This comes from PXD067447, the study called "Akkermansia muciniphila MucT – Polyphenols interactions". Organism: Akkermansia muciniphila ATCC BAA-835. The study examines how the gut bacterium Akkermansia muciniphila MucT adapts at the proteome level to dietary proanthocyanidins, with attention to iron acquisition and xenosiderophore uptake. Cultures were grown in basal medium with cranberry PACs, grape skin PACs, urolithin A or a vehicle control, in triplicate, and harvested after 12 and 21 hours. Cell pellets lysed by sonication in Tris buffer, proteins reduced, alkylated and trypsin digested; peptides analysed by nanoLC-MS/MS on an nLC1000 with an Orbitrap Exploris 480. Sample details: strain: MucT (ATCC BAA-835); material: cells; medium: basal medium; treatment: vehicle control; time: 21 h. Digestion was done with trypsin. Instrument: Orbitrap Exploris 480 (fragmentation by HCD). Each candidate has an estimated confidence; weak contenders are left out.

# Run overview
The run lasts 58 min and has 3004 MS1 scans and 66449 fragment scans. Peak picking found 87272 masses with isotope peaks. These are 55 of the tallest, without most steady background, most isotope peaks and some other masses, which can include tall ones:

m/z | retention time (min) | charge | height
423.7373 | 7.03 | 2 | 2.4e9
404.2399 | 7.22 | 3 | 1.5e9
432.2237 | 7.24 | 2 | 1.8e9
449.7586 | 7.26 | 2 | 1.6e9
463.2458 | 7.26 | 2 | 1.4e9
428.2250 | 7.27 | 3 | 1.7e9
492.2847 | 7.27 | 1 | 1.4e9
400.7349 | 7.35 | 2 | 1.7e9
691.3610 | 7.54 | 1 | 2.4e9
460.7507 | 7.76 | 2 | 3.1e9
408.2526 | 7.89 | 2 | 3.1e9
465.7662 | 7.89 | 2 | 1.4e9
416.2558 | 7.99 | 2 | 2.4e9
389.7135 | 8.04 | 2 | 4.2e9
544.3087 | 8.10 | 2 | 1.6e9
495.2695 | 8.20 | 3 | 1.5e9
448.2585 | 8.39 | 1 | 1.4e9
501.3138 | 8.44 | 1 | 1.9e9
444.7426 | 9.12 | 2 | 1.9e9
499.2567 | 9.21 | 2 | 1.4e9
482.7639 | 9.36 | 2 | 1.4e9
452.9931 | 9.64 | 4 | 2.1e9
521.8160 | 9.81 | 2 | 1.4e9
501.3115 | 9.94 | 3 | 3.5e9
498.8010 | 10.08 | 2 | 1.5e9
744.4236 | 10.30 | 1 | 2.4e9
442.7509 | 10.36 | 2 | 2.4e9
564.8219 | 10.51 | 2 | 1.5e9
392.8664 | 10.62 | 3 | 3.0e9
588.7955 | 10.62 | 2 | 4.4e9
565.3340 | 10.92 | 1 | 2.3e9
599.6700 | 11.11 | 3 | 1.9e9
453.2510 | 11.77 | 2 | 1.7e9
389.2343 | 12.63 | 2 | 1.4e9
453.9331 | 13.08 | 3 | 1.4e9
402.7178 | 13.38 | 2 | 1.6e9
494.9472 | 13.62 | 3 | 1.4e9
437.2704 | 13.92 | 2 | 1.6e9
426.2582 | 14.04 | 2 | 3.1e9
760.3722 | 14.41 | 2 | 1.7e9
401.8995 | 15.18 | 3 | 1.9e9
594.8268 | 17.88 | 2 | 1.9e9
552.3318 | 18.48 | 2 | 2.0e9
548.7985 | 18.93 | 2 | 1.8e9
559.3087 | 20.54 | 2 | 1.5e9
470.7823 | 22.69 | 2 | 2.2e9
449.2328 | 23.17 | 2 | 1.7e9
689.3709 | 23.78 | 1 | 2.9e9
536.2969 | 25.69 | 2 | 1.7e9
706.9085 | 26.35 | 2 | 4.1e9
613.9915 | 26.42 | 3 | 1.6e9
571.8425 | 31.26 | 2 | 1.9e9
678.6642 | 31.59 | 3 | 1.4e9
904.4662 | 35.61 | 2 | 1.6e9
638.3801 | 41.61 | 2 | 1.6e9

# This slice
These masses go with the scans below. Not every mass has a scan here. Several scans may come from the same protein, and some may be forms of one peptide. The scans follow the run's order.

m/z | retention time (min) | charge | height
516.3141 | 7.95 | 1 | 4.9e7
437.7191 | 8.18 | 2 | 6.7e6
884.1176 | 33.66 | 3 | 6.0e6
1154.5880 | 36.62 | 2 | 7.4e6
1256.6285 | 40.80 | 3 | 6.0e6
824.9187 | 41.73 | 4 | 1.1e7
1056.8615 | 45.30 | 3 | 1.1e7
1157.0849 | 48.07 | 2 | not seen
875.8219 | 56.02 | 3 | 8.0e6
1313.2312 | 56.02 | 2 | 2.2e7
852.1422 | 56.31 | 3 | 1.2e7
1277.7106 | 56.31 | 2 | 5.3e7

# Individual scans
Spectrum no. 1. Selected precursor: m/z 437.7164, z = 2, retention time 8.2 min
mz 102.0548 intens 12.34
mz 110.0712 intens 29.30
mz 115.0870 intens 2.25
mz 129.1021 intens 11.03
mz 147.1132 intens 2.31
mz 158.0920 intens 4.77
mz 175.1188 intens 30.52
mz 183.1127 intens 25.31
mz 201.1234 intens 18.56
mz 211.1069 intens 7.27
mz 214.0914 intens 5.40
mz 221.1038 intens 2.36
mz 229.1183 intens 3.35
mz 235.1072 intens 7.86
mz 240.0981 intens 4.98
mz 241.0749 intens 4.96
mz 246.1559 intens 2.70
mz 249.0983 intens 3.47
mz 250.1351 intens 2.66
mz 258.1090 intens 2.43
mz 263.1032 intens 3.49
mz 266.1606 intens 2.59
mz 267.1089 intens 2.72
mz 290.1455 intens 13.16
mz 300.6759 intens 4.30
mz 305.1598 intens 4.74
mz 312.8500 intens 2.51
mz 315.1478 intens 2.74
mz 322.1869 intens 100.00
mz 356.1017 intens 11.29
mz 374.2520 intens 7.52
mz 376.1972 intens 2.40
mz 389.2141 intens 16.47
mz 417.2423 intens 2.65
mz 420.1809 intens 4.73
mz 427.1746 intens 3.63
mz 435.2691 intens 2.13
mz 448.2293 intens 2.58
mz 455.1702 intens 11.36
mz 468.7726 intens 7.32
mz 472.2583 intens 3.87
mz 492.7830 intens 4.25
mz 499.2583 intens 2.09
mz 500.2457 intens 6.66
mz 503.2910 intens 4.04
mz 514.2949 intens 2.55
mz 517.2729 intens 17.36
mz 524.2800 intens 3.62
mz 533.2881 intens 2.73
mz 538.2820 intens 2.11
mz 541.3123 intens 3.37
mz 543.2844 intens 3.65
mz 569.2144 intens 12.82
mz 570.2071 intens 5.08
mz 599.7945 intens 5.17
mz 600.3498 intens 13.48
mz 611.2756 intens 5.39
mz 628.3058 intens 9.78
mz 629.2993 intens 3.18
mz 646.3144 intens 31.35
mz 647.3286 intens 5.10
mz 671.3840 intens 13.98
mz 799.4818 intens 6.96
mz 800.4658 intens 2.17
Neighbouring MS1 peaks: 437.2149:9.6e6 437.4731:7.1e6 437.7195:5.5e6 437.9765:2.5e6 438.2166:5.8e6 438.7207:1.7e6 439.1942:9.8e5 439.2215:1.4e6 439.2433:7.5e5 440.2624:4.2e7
What each peak is: 102.0548 a1, 158.0920 y1-NH3, 175.1188 y1, 201.1234 a2, 211.1069 b2-H2O, 229.1183 b2, 250.1351 y4-H2O++, 290.1455 y2, 315.1478 y5-NH3++, 389.2141 y3, 499.2583 y4-H2O, 500.2457 y4-NH3, 517.2729 y4, 628.3058 y5-H2O, 646.3144 y5
First choice: EVEQVDR
Assignment confidence: high, 99%
Protein: starch synthase (Amuc_1869, B2UN72)
Looks chimeric with: HCDVNIEHKAPEARK (4+), giving 147.1132 y1, 241.0749 b2, 356.1017 b3, 374.2520 y3, 455.1702 b4, 503.2910 y4, 569.2144 b5, 600.3498 y5, 671.3840 y6, 799.4818 y7

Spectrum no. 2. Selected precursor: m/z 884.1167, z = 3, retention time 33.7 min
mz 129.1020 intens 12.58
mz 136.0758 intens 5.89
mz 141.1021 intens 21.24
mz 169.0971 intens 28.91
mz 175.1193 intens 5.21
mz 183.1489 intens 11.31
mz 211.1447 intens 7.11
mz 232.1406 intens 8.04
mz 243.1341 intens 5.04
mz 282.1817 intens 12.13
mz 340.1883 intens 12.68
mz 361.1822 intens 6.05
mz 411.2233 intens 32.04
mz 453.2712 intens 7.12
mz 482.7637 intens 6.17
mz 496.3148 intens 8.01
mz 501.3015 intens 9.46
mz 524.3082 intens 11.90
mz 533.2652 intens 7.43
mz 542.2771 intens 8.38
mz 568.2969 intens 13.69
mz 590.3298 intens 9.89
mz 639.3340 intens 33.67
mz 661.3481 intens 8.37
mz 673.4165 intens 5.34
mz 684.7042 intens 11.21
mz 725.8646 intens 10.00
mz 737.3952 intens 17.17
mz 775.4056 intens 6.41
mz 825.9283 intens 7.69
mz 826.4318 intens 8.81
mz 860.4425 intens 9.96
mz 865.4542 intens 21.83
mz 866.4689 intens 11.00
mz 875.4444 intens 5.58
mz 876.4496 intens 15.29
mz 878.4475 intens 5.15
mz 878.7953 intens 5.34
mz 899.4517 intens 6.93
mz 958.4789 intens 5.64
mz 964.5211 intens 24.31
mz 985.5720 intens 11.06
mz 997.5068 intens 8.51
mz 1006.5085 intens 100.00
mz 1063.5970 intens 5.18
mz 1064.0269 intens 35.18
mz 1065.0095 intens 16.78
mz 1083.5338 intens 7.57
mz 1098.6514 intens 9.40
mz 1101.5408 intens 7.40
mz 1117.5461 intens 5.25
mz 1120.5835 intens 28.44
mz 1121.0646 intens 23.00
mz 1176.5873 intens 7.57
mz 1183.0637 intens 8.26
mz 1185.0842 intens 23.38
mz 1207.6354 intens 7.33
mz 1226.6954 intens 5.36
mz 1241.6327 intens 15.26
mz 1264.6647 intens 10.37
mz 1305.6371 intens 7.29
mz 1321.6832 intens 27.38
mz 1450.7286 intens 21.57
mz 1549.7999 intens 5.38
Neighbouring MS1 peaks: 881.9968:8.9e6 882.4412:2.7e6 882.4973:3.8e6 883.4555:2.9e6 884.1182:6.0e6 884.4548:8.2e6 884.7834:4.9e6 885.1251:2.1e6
What each peak is: 136.0758 immonium Y, 141.1021 a2, 169.0971 b2, 175.1193 y1, 183.1489 PI-CO internal, 211.1447 PI internal, 232.1406 y2, 243.1341 IE internal, 282.1817 b3, 340.1883 PIE internal, 361.1822 y3, 411.2233 b4, 453.2712 PIEL internal, 482.7637 y8++, 496.3148 a5, 524.3082 b5, 568.2969 PIELD internal, 590.3298 y5, 639.3340 b6, 661.3481 y13++, 725.8646 y14++, 737.3952 y6, 775.4056 y15++, 825.9283 y16++, 826.4318 y16++ isotope, 860.4425 y24+++, 865.4542 y7, 876.4496 y17++, 878.4475 p-NH3+++, 899.4517 b8, 964.5211 y8, 997.5068 y19-H2O++, 1006.5085 y19++, 1063.5970 y9, 1064.0269 y20++, 1083.5338 b10-H2O, 1101.5408 b10, 1185.0842 y22++, 1207.6354 y11, 1241.6327 y23++, 1264.6647 y12, 1321.6832 y13, 1450.7286 y14, 1549.7999 y15
First choice: APIELDPYTTVEGGSGVVQFTKEGR
Assignment confidence: high, 99%
Protein: starch synthase (Amuc_1869, B2UN72)

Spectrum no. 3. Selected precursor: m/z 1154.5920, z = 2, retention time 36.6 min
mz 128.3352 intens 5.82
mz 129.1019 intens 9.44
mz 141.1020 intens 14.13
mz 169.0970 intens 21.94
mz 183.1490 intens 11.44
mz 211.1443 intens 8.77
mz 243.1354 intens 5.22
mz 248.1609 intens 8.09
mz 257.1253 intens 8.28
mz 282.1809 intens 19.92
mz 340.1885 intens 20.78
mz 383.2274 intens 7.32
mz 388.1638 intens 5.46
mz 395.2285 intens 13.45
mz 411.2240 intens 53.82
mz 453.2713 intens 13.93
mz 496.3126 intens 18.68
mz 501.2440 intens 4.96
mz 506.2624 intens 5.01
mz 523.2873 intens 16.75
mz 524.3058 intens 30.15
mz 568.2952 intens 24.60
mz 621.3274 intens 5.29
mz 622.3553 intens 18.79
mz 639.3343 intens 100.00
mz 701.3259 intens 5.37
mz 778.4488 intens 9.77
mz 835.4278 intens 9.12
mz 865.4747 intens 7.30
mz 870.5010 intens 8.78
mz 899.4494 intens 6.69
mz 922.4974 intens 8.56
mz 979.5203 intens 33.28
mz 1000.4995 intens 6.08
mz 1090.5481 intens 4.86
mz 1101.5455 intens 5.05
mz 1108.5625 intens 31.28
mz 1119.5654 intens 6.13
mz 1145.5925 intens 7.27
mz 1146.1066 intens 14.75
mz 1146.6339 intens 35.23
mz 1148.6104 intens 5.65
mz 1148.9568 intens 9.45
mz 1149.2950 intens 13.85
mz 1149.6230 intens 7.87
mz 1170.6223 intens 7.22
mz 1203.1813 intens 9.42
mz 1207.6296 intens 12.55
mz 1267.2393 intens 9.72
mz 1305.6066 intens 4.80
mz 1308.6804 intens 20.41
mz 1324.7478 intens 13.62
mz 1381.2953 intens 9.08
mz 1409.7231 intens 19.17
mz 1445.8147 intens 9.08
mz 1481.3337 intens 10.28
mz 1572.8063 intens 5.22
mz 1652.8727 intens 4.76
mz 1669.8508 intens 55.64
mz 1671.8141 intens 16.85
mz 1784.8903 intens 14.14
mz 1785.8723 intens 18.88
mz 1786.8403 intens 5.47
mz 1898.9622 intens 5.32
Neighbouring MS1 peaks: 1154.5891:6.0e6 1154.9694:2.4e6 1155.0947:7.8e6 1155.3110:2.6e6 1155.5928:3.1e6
Relative to scan 2, this peptide measures about 342.16 Da lighter. Recurring here: that scan's b2, b3, b4, b5, b6, b8 and b10. Moved by the same mass: scan 2's y6 to 395.2285 (y3 here), y7 to 523.2873 (y4 here), y8 to 622.3553 (y5 here), y11 to 865.4747 (y8 here), y12 to 922.4974 (y9 here).
What each peak is: 129.1019 y1-H2O, 141.1020 a2, 169.0970 b2, 183.1490 PI-CO internal, 211.1443 PI internal, 243.1354 IE internal, 248.1609 y2, 282.1809 b3, 340.1885 PIE internal, 383.2274 a4, 395.2285 y3, 411.2240 b4, 453.2713 PIEL internal, 496.3126 a5, 506.2624 y4-NH3, 523.2873 y4, 524.3058 b5, 568.2952 PIELD internal, 621.3274 b6-H2O, 622.3553 y5, 639.3343 b6, 778.4488 y7, 835.4278 y16++, 865.4747 y8, 899.4494 b8, 922.4974 y9, 979.5203 y10, 1000.4995 b9, 1090.5481 y11-H2O, 1101.5455 b10, 1108.5625 y11, 1145.5925 p-H2O++, 1207.6296 y12, 1308.6804 y13, 1409.7231 y14, 1669.8508 y16
First choice: APIELDPYTTVEGGSGVVQFTK
Assignment confidence: high, 99%
Protein: starch synthase (Amuc_1869, B2UN72)

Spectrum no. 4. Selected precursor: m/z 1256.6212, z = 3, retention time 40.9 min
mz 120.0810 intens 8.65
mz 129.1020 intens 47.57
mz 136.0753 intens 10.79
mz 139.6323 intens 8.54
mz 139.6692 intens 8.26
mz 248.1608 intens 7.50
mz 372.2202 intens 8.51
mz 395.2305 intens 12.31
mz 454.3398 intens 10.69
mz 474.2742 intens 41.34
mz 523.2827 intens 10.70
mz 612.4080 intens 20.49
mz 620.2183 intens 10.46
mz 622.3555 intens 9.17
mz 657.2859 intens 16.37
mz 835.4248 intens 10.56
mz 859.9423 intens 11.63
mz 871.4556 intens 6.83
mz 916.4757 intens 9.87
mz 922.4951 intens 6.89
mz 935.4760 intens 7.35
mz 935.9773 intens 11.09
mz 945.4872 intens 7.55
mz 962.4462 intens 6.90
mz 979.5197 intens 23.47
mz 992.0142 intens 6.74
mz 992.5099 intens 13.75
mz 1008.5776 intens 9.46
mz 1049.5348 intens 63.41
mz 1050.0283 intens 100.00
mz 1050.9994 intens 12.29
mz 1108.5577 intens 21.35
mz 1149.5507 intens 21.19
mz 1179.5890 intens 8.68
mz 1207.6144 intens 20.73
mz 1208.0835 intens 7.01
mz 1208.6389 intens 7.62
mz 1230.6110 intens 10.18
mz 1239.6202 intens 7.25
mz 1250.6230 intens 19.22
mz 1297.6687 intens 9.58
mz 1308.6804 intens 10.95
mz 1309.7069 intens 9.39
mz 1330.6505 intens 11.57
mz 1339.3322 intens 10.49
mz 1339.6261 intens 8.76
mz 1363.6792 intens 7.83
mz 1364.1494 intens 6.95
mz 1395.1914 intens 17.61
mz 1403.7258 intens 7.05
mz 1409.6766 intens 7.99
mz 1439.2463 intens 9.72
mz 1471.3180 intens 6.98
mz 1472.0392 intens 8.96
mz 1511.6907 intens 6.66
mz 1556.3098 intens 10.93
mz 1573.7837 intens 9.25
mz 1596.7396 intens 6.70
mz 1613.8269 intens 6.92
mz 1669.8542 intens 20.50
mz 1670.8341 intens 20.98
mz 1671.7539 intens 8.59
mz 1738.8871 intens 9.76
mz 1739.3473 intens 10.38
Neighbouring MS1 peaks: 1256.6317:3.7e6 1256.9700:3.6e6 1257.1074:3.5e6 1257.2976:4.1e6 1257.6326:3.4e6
What each peak is: none made
First choice: unidentified

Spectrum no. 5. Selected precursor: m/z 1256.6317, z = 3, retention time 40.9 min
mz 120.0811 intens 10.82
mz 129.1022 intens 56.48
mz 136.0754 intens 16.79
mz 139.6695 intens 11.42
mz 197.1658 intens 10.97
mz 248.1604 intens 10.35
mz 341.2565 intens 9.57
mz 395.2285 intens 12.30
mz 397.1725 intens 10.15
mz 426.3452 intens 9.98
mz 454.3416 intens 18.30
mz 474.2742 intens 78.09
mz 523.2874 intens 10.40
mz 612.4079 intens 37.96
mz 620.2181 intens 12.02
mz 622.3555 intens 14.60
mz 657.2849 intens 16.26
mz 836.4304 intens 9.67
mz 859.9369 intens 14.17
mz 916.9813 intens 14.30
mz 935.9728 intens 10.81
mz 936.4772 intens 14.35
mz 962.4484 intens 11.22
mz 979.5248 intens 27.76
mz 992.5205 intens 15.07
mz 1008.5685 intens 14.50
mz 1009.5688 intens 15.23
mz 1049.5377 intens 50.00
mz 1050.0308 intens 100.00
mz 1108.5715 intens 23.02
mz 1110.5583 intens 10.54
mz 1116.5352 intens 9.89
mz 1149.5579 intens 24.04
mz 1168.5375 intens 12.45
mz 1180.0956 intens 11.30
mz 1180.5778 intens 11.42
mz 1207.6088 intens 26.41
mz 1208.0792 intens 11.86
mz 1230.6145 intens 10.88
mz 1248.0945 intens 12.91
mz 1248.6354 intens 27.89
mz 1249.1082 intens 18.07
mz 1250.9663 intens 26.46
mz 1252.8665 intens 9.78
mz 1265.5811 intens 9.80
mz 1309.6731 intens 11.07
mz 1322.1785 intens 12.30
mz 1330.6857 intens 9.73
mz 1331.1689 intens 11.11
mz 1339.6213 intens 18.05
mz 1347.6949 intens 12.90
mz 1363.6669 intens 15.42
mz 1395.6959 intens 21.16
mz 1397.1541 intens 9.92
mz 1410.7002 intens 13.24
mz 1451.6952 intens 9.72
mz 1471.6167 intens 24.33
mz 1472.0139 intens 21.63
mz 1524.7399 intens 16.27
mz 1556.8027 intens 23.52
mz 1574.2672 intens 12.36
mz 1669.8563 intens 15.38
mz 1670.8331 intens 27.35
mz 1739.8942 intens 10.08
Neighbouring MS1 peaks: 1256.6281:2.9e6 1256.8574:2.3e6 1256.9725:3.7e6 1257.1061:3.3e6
What each peak is: none made
First choice: none found

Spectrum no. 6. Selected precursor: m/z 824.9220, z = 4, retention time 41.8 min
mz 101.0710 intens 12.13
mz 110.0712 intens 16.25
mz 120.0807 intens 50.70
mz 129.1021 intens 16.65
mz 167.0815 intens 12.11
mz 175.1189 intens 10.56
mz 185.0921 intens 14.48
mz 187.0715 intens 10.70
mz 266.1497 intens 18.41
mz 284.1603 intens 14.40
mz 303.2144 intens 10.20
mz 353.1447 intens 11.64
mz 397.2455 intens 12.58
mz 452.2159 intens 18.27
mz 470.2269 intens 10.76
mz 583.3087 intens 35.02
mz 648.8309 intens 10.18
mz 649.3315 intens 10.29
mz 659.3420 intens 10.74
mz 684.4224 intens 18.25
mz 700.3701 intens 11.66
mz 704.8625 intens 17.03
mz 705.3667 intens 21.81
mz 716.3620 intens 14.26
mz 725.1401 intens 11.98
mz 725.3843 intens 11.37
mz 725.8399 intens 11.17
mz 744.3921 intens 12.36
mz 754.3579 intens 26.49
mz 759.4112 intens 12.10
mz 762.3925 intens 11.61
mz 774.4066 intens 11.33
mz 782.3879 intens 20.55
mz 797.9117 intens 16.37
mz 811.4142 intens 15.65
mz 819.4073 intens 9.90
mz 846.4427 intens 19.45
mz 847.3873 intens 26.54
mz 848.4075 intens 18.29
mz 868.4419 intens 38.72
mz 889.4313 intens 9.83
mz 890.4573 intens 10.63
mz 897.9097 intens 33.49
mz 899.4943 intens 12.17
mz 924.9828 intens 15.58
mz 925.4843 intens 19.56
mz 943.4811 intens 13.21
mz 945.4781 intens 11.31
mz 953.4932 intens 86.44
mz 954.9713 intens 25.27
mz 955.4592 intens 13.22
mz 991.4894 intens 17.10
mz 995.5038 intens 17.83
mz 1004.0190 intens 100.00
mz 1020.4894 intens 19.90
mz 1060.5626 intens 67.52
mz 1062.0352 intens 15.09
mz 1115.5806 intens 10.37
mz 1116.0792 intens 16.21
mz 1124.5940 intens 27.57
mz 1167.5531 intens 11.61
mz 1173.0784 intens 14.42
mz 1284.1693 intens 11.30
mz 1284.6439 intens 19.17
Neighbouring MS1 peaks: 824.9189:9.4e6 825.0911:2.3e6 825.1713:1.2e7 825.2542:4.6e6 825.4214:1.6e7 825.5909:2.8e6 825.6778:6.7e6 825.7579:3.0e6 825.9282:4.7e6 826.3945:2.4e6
What each peak is: 101.0710 immonium Q, 120.0807 immonium F, 129.1021 y1-H2O, 167.0815 PS-H2O internal, 185.0921 PS internal, 187.0715 b2, 266.1497 PSV-H2O internal, 284.1603 PSV internal, 303.2144 y2, 353.1447 b4-H2O, 397.2455 PSVL internal, 452.2159 b5-H2O, 470.2269 b5, 583.3087 b6, 659.3420 PSVLFD internal, 704.8625 y11++, 705.3667 y11++ isotope, 774.4066 y6, 811.4142 y13++, 868.4419 y14++, 924.9828 y15++, 925.4843 y15++ isotope, 953.4932 y16++, 995.5038 y17-NH3++, 1004.0190 y17++, 1060.5626 y18++, 1115.5806 y19-H2O++, 1116.0792 y19-NH3++, 1124.5940 y19++
First choice: ADPSVLFDGFQLTGLNNVSYREVEQVDRK
Assignment confidence: high, 99%
Protein: starch synthase (Amuc_1869, B2UN72)

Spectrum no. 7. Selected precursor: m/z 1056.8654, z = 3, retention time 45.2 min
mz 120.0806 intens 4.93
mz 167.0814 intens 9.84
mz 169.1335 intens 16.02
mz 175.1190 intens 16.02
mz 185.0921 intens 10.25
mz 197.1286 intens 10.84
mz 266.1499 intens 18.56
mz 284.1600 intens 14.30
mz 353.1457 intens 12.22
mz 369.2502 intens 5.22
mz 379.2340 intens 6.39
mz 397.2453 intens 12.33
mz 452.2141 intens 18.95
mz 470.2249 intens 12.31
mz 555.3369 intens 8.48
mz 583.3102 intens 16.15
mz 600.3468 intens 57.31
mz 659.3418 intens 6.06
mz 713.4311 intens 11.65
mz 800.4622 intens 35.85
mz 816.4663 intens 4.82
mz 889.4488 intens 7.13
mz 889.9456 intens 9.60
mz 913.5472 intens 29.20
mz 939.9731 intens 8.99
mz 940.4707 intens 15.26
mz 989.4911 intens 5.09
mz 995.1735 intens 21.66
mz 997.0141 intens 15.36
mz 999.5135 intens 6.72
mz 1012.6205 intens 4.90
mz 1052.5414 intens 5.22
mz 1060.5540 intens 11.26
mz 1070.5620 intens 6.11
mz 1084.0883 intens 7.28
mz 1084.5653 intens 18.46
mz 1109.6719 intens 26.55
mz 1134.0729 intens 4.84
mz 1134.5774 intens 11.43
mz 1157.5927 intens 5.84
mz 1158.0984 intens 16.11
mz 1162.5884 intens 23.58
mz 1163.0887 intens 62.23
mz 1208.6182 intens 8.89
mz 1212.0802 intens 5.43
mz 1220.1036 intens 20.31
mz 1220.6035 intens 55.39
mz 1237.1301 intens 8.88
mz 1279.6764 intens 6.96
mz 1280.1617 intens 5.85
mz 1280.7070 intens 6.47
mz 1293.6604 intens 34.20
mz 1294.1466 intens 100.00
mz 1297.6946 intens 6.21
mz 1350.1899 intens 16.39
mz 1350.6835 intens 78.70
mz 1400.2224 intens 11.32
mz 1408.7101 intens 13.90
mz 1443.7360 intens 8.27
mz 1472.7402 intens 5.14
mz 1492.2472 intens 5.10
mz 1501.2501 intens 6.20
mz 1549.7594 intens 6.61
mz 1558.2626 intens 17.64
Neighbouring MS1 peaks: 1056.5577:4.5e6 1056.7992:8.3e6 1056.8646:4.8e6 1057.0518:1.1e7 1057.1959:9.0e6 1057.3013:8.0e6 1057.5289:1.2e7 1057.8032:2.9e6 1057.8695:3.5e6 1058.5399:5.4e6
Relative to scan 6, this peptide measures about 128.08 Da lighter. Recurring here: that scan's b5 and b6. Shifted by that mass, divided by the ion's charge: that scan's y16++ to 889.4488 (y15++ here), y17++ to 939.9731 (y16++ here), y19++ to 1060.5540 (y18++ here).
What each peak is: 120.0806 immonium F, 175.1190 y1, 353.1457 b4-H2O, 452.2141 b5-H2O, 470.2249 b5, 583.3102 b6, 889.4488 y15++, 889.9456 y15++ isotope, 939.9731 y16++, 940.4707 y16++ isotope, 1060.5540 y18++, 1134.0729 y19++, 1134.5774 y19++ isotope, 1162.5884 y20++, 1163.0887 y20++ isotope, 1220.1036 y21++, 1220.6035 y21++ isotope, 1350.1899 y23++
First choice: ADPSVLFDGFQLTGLNNVSYREVEQVDR
Assignment confidence: fairly high, 90%
Protein: starch synthase (Amuc_1869, B2UN72)
Looks chimeric with: AWAGERPVSILTDDETVRGIFTGIDDQGNPVLSLPAGTVR (4+), giving 600.3468 y6, 713.4311 y7, 800.4622 y8, 913.5472 y9, 1012.6205 y10, 1109.6719 y11

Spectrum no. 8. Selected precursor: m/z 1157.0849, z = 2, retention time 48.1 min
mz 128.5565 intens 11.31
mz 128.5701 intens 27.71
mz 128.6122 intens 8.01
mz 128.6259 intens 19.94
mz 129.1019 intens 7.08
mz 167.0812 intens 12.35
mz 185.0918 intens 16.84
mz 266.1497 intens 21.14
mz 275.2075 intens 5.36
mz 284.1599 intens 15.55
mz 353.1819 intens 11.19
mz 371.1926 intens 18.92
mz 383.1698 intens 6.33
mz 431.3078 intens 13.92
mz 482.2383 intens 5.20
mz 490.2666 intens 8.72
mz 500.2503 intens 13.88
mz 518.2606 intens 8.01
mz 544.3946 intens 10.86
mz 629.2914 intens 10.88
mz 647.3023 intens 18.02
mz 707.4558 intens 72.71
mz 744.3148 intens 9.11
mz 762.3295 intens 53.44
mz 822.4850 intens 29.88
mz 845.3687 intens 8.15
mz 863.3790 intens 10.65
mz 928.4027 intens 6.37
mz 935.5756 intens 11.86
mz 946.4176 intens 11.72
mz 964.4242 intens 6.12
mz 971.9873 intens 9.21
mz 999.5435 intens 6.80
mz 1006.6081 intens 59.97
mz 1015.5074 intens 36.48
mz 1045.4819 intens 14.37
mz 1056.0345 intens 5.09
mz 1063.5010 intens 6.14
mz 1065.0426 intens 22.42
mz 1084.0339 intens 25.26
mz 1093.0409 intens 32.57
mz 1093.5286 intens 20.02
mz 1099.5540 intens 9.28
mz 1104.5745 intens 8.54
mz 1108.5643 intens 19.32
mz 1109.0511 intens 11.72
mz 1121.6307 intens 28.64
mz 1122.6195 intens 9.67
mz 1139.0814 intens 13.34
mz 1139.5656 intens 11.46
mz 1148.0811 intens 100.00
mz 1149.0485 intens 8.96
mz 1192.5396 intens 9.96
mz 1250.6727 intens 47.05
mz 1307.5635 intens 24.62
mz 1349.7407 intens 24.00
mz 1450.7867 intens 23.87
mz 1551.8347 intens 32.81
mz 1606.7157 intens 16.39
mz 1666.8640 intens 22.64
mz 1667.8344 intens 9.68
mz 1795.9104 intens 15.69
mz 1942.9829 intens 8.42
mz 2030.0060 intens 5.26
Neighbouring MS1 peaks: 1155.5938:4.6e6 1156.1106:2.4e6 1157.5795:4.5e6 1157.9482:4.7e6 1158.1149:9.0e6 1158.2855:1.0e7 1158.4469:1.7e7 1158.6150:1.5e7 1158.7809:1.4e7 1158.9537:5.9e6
What each peak is: 971.9873 y17++, 1015.5074 y18++, 1148.0811 p-H2O++, 1942.9829 y17, 2030.0060 y18
First choice: ADPSVLFDGFQLTGLNNVSYR
Assignment confidence: low, 60%
Protein: starch synthase (Amuc_1869, B2UN72), if the peptide is right

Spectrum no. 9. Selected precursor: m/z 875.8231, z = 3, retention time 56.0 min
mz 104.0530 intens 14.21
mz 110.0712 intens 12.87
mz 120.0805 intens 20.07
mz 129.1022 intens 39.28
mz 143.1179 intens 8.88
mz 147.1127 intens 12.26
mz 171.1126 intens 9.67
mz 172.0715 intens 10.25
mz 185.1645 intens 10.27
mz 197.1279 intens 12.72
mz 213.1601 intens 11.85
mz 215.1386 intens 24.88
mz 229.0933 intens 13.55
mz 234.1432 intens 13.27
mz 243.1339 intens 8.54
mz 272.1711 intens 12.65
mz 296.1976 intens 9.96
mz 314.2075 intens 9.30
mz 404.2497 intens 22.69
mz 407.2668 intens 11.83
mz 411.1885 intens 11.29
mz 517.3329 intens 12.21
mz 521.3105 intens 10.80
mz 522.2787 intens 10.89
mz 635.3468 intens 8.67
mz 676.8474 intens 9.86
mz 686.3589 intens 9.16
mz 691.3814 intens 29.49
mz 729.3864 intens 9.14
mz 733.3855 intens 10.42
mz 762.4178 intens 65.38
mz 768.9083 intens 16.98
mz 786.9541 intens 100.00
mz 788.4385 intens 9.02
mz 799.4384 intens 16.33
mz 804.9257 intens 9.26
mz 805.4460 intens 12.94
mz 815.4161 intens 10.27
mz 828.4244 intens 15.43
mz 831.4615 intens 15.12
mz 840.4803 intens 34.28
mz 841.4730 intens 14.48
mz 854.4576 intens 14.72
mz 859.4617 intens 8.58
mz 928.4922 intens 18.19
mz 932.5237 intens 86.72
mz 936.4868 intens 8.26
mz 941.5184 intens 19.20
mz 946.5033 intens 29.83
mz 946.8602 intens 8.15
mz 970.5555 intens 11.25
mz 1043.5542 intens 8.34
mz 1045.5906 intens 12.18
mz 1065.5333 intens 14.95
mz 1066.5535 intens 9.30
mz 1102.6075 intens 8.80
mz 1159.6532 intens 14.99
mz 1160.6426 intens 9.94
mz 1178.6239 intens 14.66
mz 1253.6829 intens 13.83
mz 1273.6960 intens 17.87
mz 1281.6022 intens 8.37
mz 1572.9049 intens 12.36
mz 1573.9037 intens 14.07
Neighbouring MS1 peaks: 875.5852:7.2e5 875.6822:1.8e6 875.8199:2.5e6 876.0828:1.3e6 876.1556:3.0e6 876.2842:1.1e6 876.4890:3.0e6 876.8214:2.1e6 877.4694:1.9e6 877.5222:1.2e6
What each peak is: 120.0805 immonium F, 129.1022 y1-H2O, 143.1179 LG-CO internal, 147.1127 y1, 171.1126 LG internal, 172.0715 NG internal, 185.1645 a2, 197.1279 LT-H2O internal, 213.1601 b2, 215.1386 LT internal, 229.0933 NGG internal, 234.1432 y2, 296.1976 b3-H2O, 314.2075 b3, 404.2497 y4, 407.2668 PPLV internal, 517.3329 y5, 521.3105 PPLVN internal, 691.3814 y6, 762.4178 y7, 799.4384 b7, 840.4803 y17++, 928.4922 b8-H2O, 932.5237 y9, 946.5033 b8, 1043.5542 b9, 1159.6532 y12, 1253.6829 b11, 1273.6960 y13
First choice: VLTLGWEFPPLVNGGLGIAC[+71.0371]LGLSK
Assignment confidence: fairly high, 90%
Protein: starch synthase (Amuc_1869, B2UN72)

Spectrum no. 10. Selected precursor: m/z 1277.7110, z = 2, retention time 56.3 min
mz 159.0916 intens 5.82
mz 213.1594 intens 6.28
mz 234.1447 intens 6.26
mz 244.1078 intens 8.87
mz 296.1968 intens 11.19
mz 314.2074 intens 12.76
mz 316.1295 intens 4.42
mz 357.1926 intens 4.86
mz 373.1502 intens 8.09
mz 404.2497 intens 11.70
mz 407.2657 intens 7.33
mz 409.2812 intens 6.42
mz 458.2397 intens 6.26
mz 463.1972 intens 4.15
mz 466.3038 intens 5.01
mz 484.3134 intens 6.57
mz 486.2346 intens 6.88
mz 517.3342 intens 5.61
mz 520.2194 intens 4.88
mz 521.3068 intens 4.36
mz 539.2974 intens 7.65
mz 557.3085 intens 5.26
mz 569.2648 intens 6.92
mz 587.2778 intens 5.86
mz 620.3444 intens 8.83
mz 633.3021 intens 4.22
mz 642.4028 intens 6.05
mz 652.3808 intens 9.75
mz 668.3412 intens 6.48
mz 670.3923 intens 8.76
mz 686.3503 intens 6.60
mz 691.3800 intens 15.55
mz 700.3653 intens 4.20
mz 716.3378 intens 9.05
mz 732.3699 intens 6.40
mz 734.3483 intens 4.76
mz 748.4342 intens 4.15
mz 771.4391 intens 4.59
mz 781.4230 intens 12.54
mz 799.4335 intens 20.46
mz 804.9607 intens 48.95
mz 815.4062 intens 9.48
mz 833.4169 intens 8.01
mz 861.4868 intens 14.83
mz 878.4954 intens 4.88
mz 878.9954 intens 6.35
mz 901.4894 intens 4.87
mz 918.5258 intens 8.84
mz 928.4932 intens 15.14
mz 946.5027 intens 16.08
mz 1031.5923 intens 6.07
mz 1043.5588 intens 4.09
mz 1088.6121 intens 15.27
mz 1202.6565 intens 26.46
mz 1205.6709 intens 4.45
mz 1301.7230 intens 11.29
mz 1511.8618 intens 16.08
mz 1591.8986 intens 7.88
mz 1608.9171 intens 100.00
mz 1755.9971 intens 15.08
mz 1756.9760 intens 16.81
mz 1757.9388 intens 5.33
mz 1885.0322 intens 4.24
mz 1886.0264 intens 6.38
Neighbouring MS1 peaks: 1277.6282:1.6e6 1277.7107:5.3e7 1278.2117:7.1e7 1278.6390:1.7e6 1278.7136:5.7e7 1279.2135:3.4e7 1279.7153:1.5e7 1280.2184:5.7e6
Compared with scan 9, the neutral mass is about 71.04 Da lighter. The peaks in common include that scan's b2, b3, b7, b8, b9, y2, y4 and y5. Moved by the same mass: that scan's y6 to 620.3444, y7 to 691.3800, y9 to 861.4868, y12 to 1088.6121, y13 to 1202.6565.
What each peak is: 159.0916 immonium W, 213.1594 b2, 234.1447 y2, 244.1078 GW internal, 296.1968 b3-H2O, 314.2074 b3, 316.1295 WE internal, 357.1926 LGW internal, 373.1502 GWE internal, 404.2497 y4, 407.2657 PPLV internal, 409.2812 b4-H2O, 458.2397 TLGW internal, 463.1972 WEF internal, 466.3038 b5-H2O, 484.3134 b5, 486.2346 LGWE internal, 517.3342 y5, 520.2194 GWEF internal, 521.3068 PPLVN internal, 620.3444 y6, 652.3808 b6-H2O, 670.3923 b6, 691.3800 y7, 771.4391 a7, 781.4230 b7-H2O, 799.4335 b7, 804.9607 y17++, 861.4868 y9, 878.4954 y18++, 878.9954 y18++ isotope, 928.4932 b8-H2O, 946.5027 b8, 1031.5923 y11, 1043.5588 b9, 1088.6121 y12, 1202.6565 y13, 1301.7230 y14, 1511.8618 y16, 1591.8986 y17-NH3, 1608.9171 y17, 1755.9971 y18, 1885.0322 y19, 1886.0264 y19 isotope
First choice: VLTLGWEFPPLVNGGLGIACLGLSK
Assignment confidence: high, 99%
Protein: starch synthase (Amuc_1869, B2UN72)

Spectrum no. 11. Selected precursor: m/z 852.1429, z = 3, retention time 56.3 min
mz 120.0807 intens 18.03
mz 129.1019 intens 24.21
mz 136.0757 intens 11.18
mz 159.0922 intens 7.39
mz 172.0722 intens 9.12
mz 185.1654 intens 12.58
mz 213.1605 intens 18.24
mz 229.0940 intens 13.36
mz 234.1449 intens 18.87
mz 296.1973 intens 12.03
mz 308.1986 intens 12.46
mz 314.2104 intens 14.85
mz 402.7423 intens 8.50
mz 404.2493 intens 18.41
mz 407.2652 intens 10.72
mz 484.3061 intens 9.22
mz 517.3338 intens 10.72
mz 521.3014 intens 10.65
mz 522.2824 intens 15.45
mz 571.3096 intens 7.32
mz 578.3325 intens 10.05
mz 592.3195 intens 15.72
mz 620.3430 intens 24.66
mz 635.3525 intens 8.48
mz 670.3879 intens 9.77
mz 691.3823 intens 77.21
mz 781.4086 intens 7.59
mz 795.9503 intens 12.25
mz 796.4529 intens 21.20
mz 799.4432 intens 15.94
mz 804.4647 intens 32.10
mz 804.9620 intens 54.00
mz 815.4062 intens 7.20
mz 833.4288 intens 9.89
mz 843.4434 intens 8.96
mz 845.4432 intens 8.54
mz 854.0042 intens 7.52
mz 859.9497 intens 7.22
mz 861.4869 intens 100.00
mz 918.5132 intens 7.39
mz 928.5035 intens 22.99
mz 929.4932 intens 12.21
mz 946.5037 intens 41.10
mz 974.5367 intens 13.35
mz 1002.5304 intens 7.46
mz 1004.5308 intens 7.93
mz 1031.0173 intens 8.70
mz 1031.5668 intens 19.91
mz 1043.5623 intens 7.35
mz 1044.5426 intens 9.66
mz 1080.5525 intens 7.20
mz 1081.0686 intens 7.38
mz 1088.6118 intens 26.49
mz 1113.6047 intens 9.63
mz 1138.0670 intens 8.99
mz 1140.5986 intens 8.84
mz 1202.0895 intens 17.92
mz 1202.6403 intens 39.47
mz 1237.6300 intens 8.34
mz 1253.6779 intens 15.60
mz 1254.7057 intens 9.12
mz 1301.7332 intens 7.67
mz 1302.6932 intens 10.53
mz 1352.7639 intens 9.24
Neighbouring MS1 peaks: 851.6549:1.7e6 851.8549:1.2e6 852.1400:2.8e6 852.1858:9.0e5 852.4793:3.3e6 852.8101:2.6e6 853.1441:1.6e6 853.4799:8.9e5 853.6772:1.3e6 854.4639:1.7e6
The same neutral mass as scan 10, at another charge and at about the same time. The peaks in common include scan 10's y5, y6, y7, y9, y12, y13, y14 and y17++.
What each peak is: 120.0807 immonium F, 129.1019 y1-H2O, 159.0922 immonium W, 172.0722 NG internal, 185.1654 a2, 213.1605 b2, 229.0940 NGG internal, 234.1449 y2, 296.1973 b3-H2O, 308.1986 PPL internal, 314.2104 b3, 402.7423 y8++, 404.2493 y4, 407.2652 PPLV internal, 484.3061 b5, 517.3338 y5, 578.3325 PPLVNG internal, 620.3430 y6, 670.3879 b6, 691.3823 y7, 795.9503 y17-H2O++, 796.4529 y17-NH3++, 799.4432 b7, 804.4647 y8, 804.9620 y17++, 861.4869 y9, 918.5132 a8, 928.5035 b8-H2O, 946.5037 b8, 1043.5623 b9, 1088.6118 y12, 1140.5986 b10, 1202.6403 y13, 1253.6779 b11, 1301.7332 y14, 1352.7639 b12
First choice: VLTLGWEFPPLVNGGLGIACLGLSK
Assignment confidence: high, 99%
Protein: starch synthase (Amuc_1869, B2UN72)

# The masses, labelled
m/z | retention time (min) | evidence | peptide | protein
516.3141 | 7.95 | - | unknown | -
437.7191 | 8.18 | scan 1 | EVEQVDR | starch synthase (B2UN72)
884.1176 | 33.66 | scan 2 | APIELDPYTTVEGGSGVVQFTKEGR | starch synthase (B2UN72)
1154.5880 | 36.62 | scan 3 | APIELDPYTTVEGGSGVVQFTK | starch synthase (B2UN72)
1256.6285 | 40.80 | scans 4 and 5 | unknown | -
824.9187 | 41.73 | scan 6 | ADPSVLFDGFQLTGLNNVSYREVEQVDRK | starch synthase (B2UN72)
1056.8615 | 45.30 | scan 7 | ADPSVLFDGFQLTGLNNVSYREVEQVDR | starch synthase (B2UN72)
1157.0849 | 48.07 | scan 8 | ADPSVLFDGFQLTGLNNVSYR (uncertain) | starch synthase (B2UN72), if the peptide is right
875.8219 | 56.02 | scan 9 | VLTLGWEFPPLVNGGLGIAC[+71.0371]LGLSK | starch synthase (B2UN72)
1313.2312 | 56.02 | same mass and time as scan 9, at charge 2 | VLTLGWEFPPLVNGGLGIAC[+71.0371]LGLSK | starch synthase (B2UN72)
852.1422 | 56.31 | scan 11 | VLTLGWEFPPLVNGGLGIACLGLSK | starch synthase (B2UN72)
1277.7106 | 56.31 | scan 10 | VLTLGWEFPPLVNGGLGIACLGLSK | starch synthase (B2UN72)

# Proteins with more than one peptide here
- Scans 1, 2, 3, 6, 7, 9, 10 and 11: 6 peptides of starch synthase (Amuc_1869, B2UN72). These scans cover residues 6-30, 45-73 and 85-109 of its 432 residues. Scan 8 may belong here too.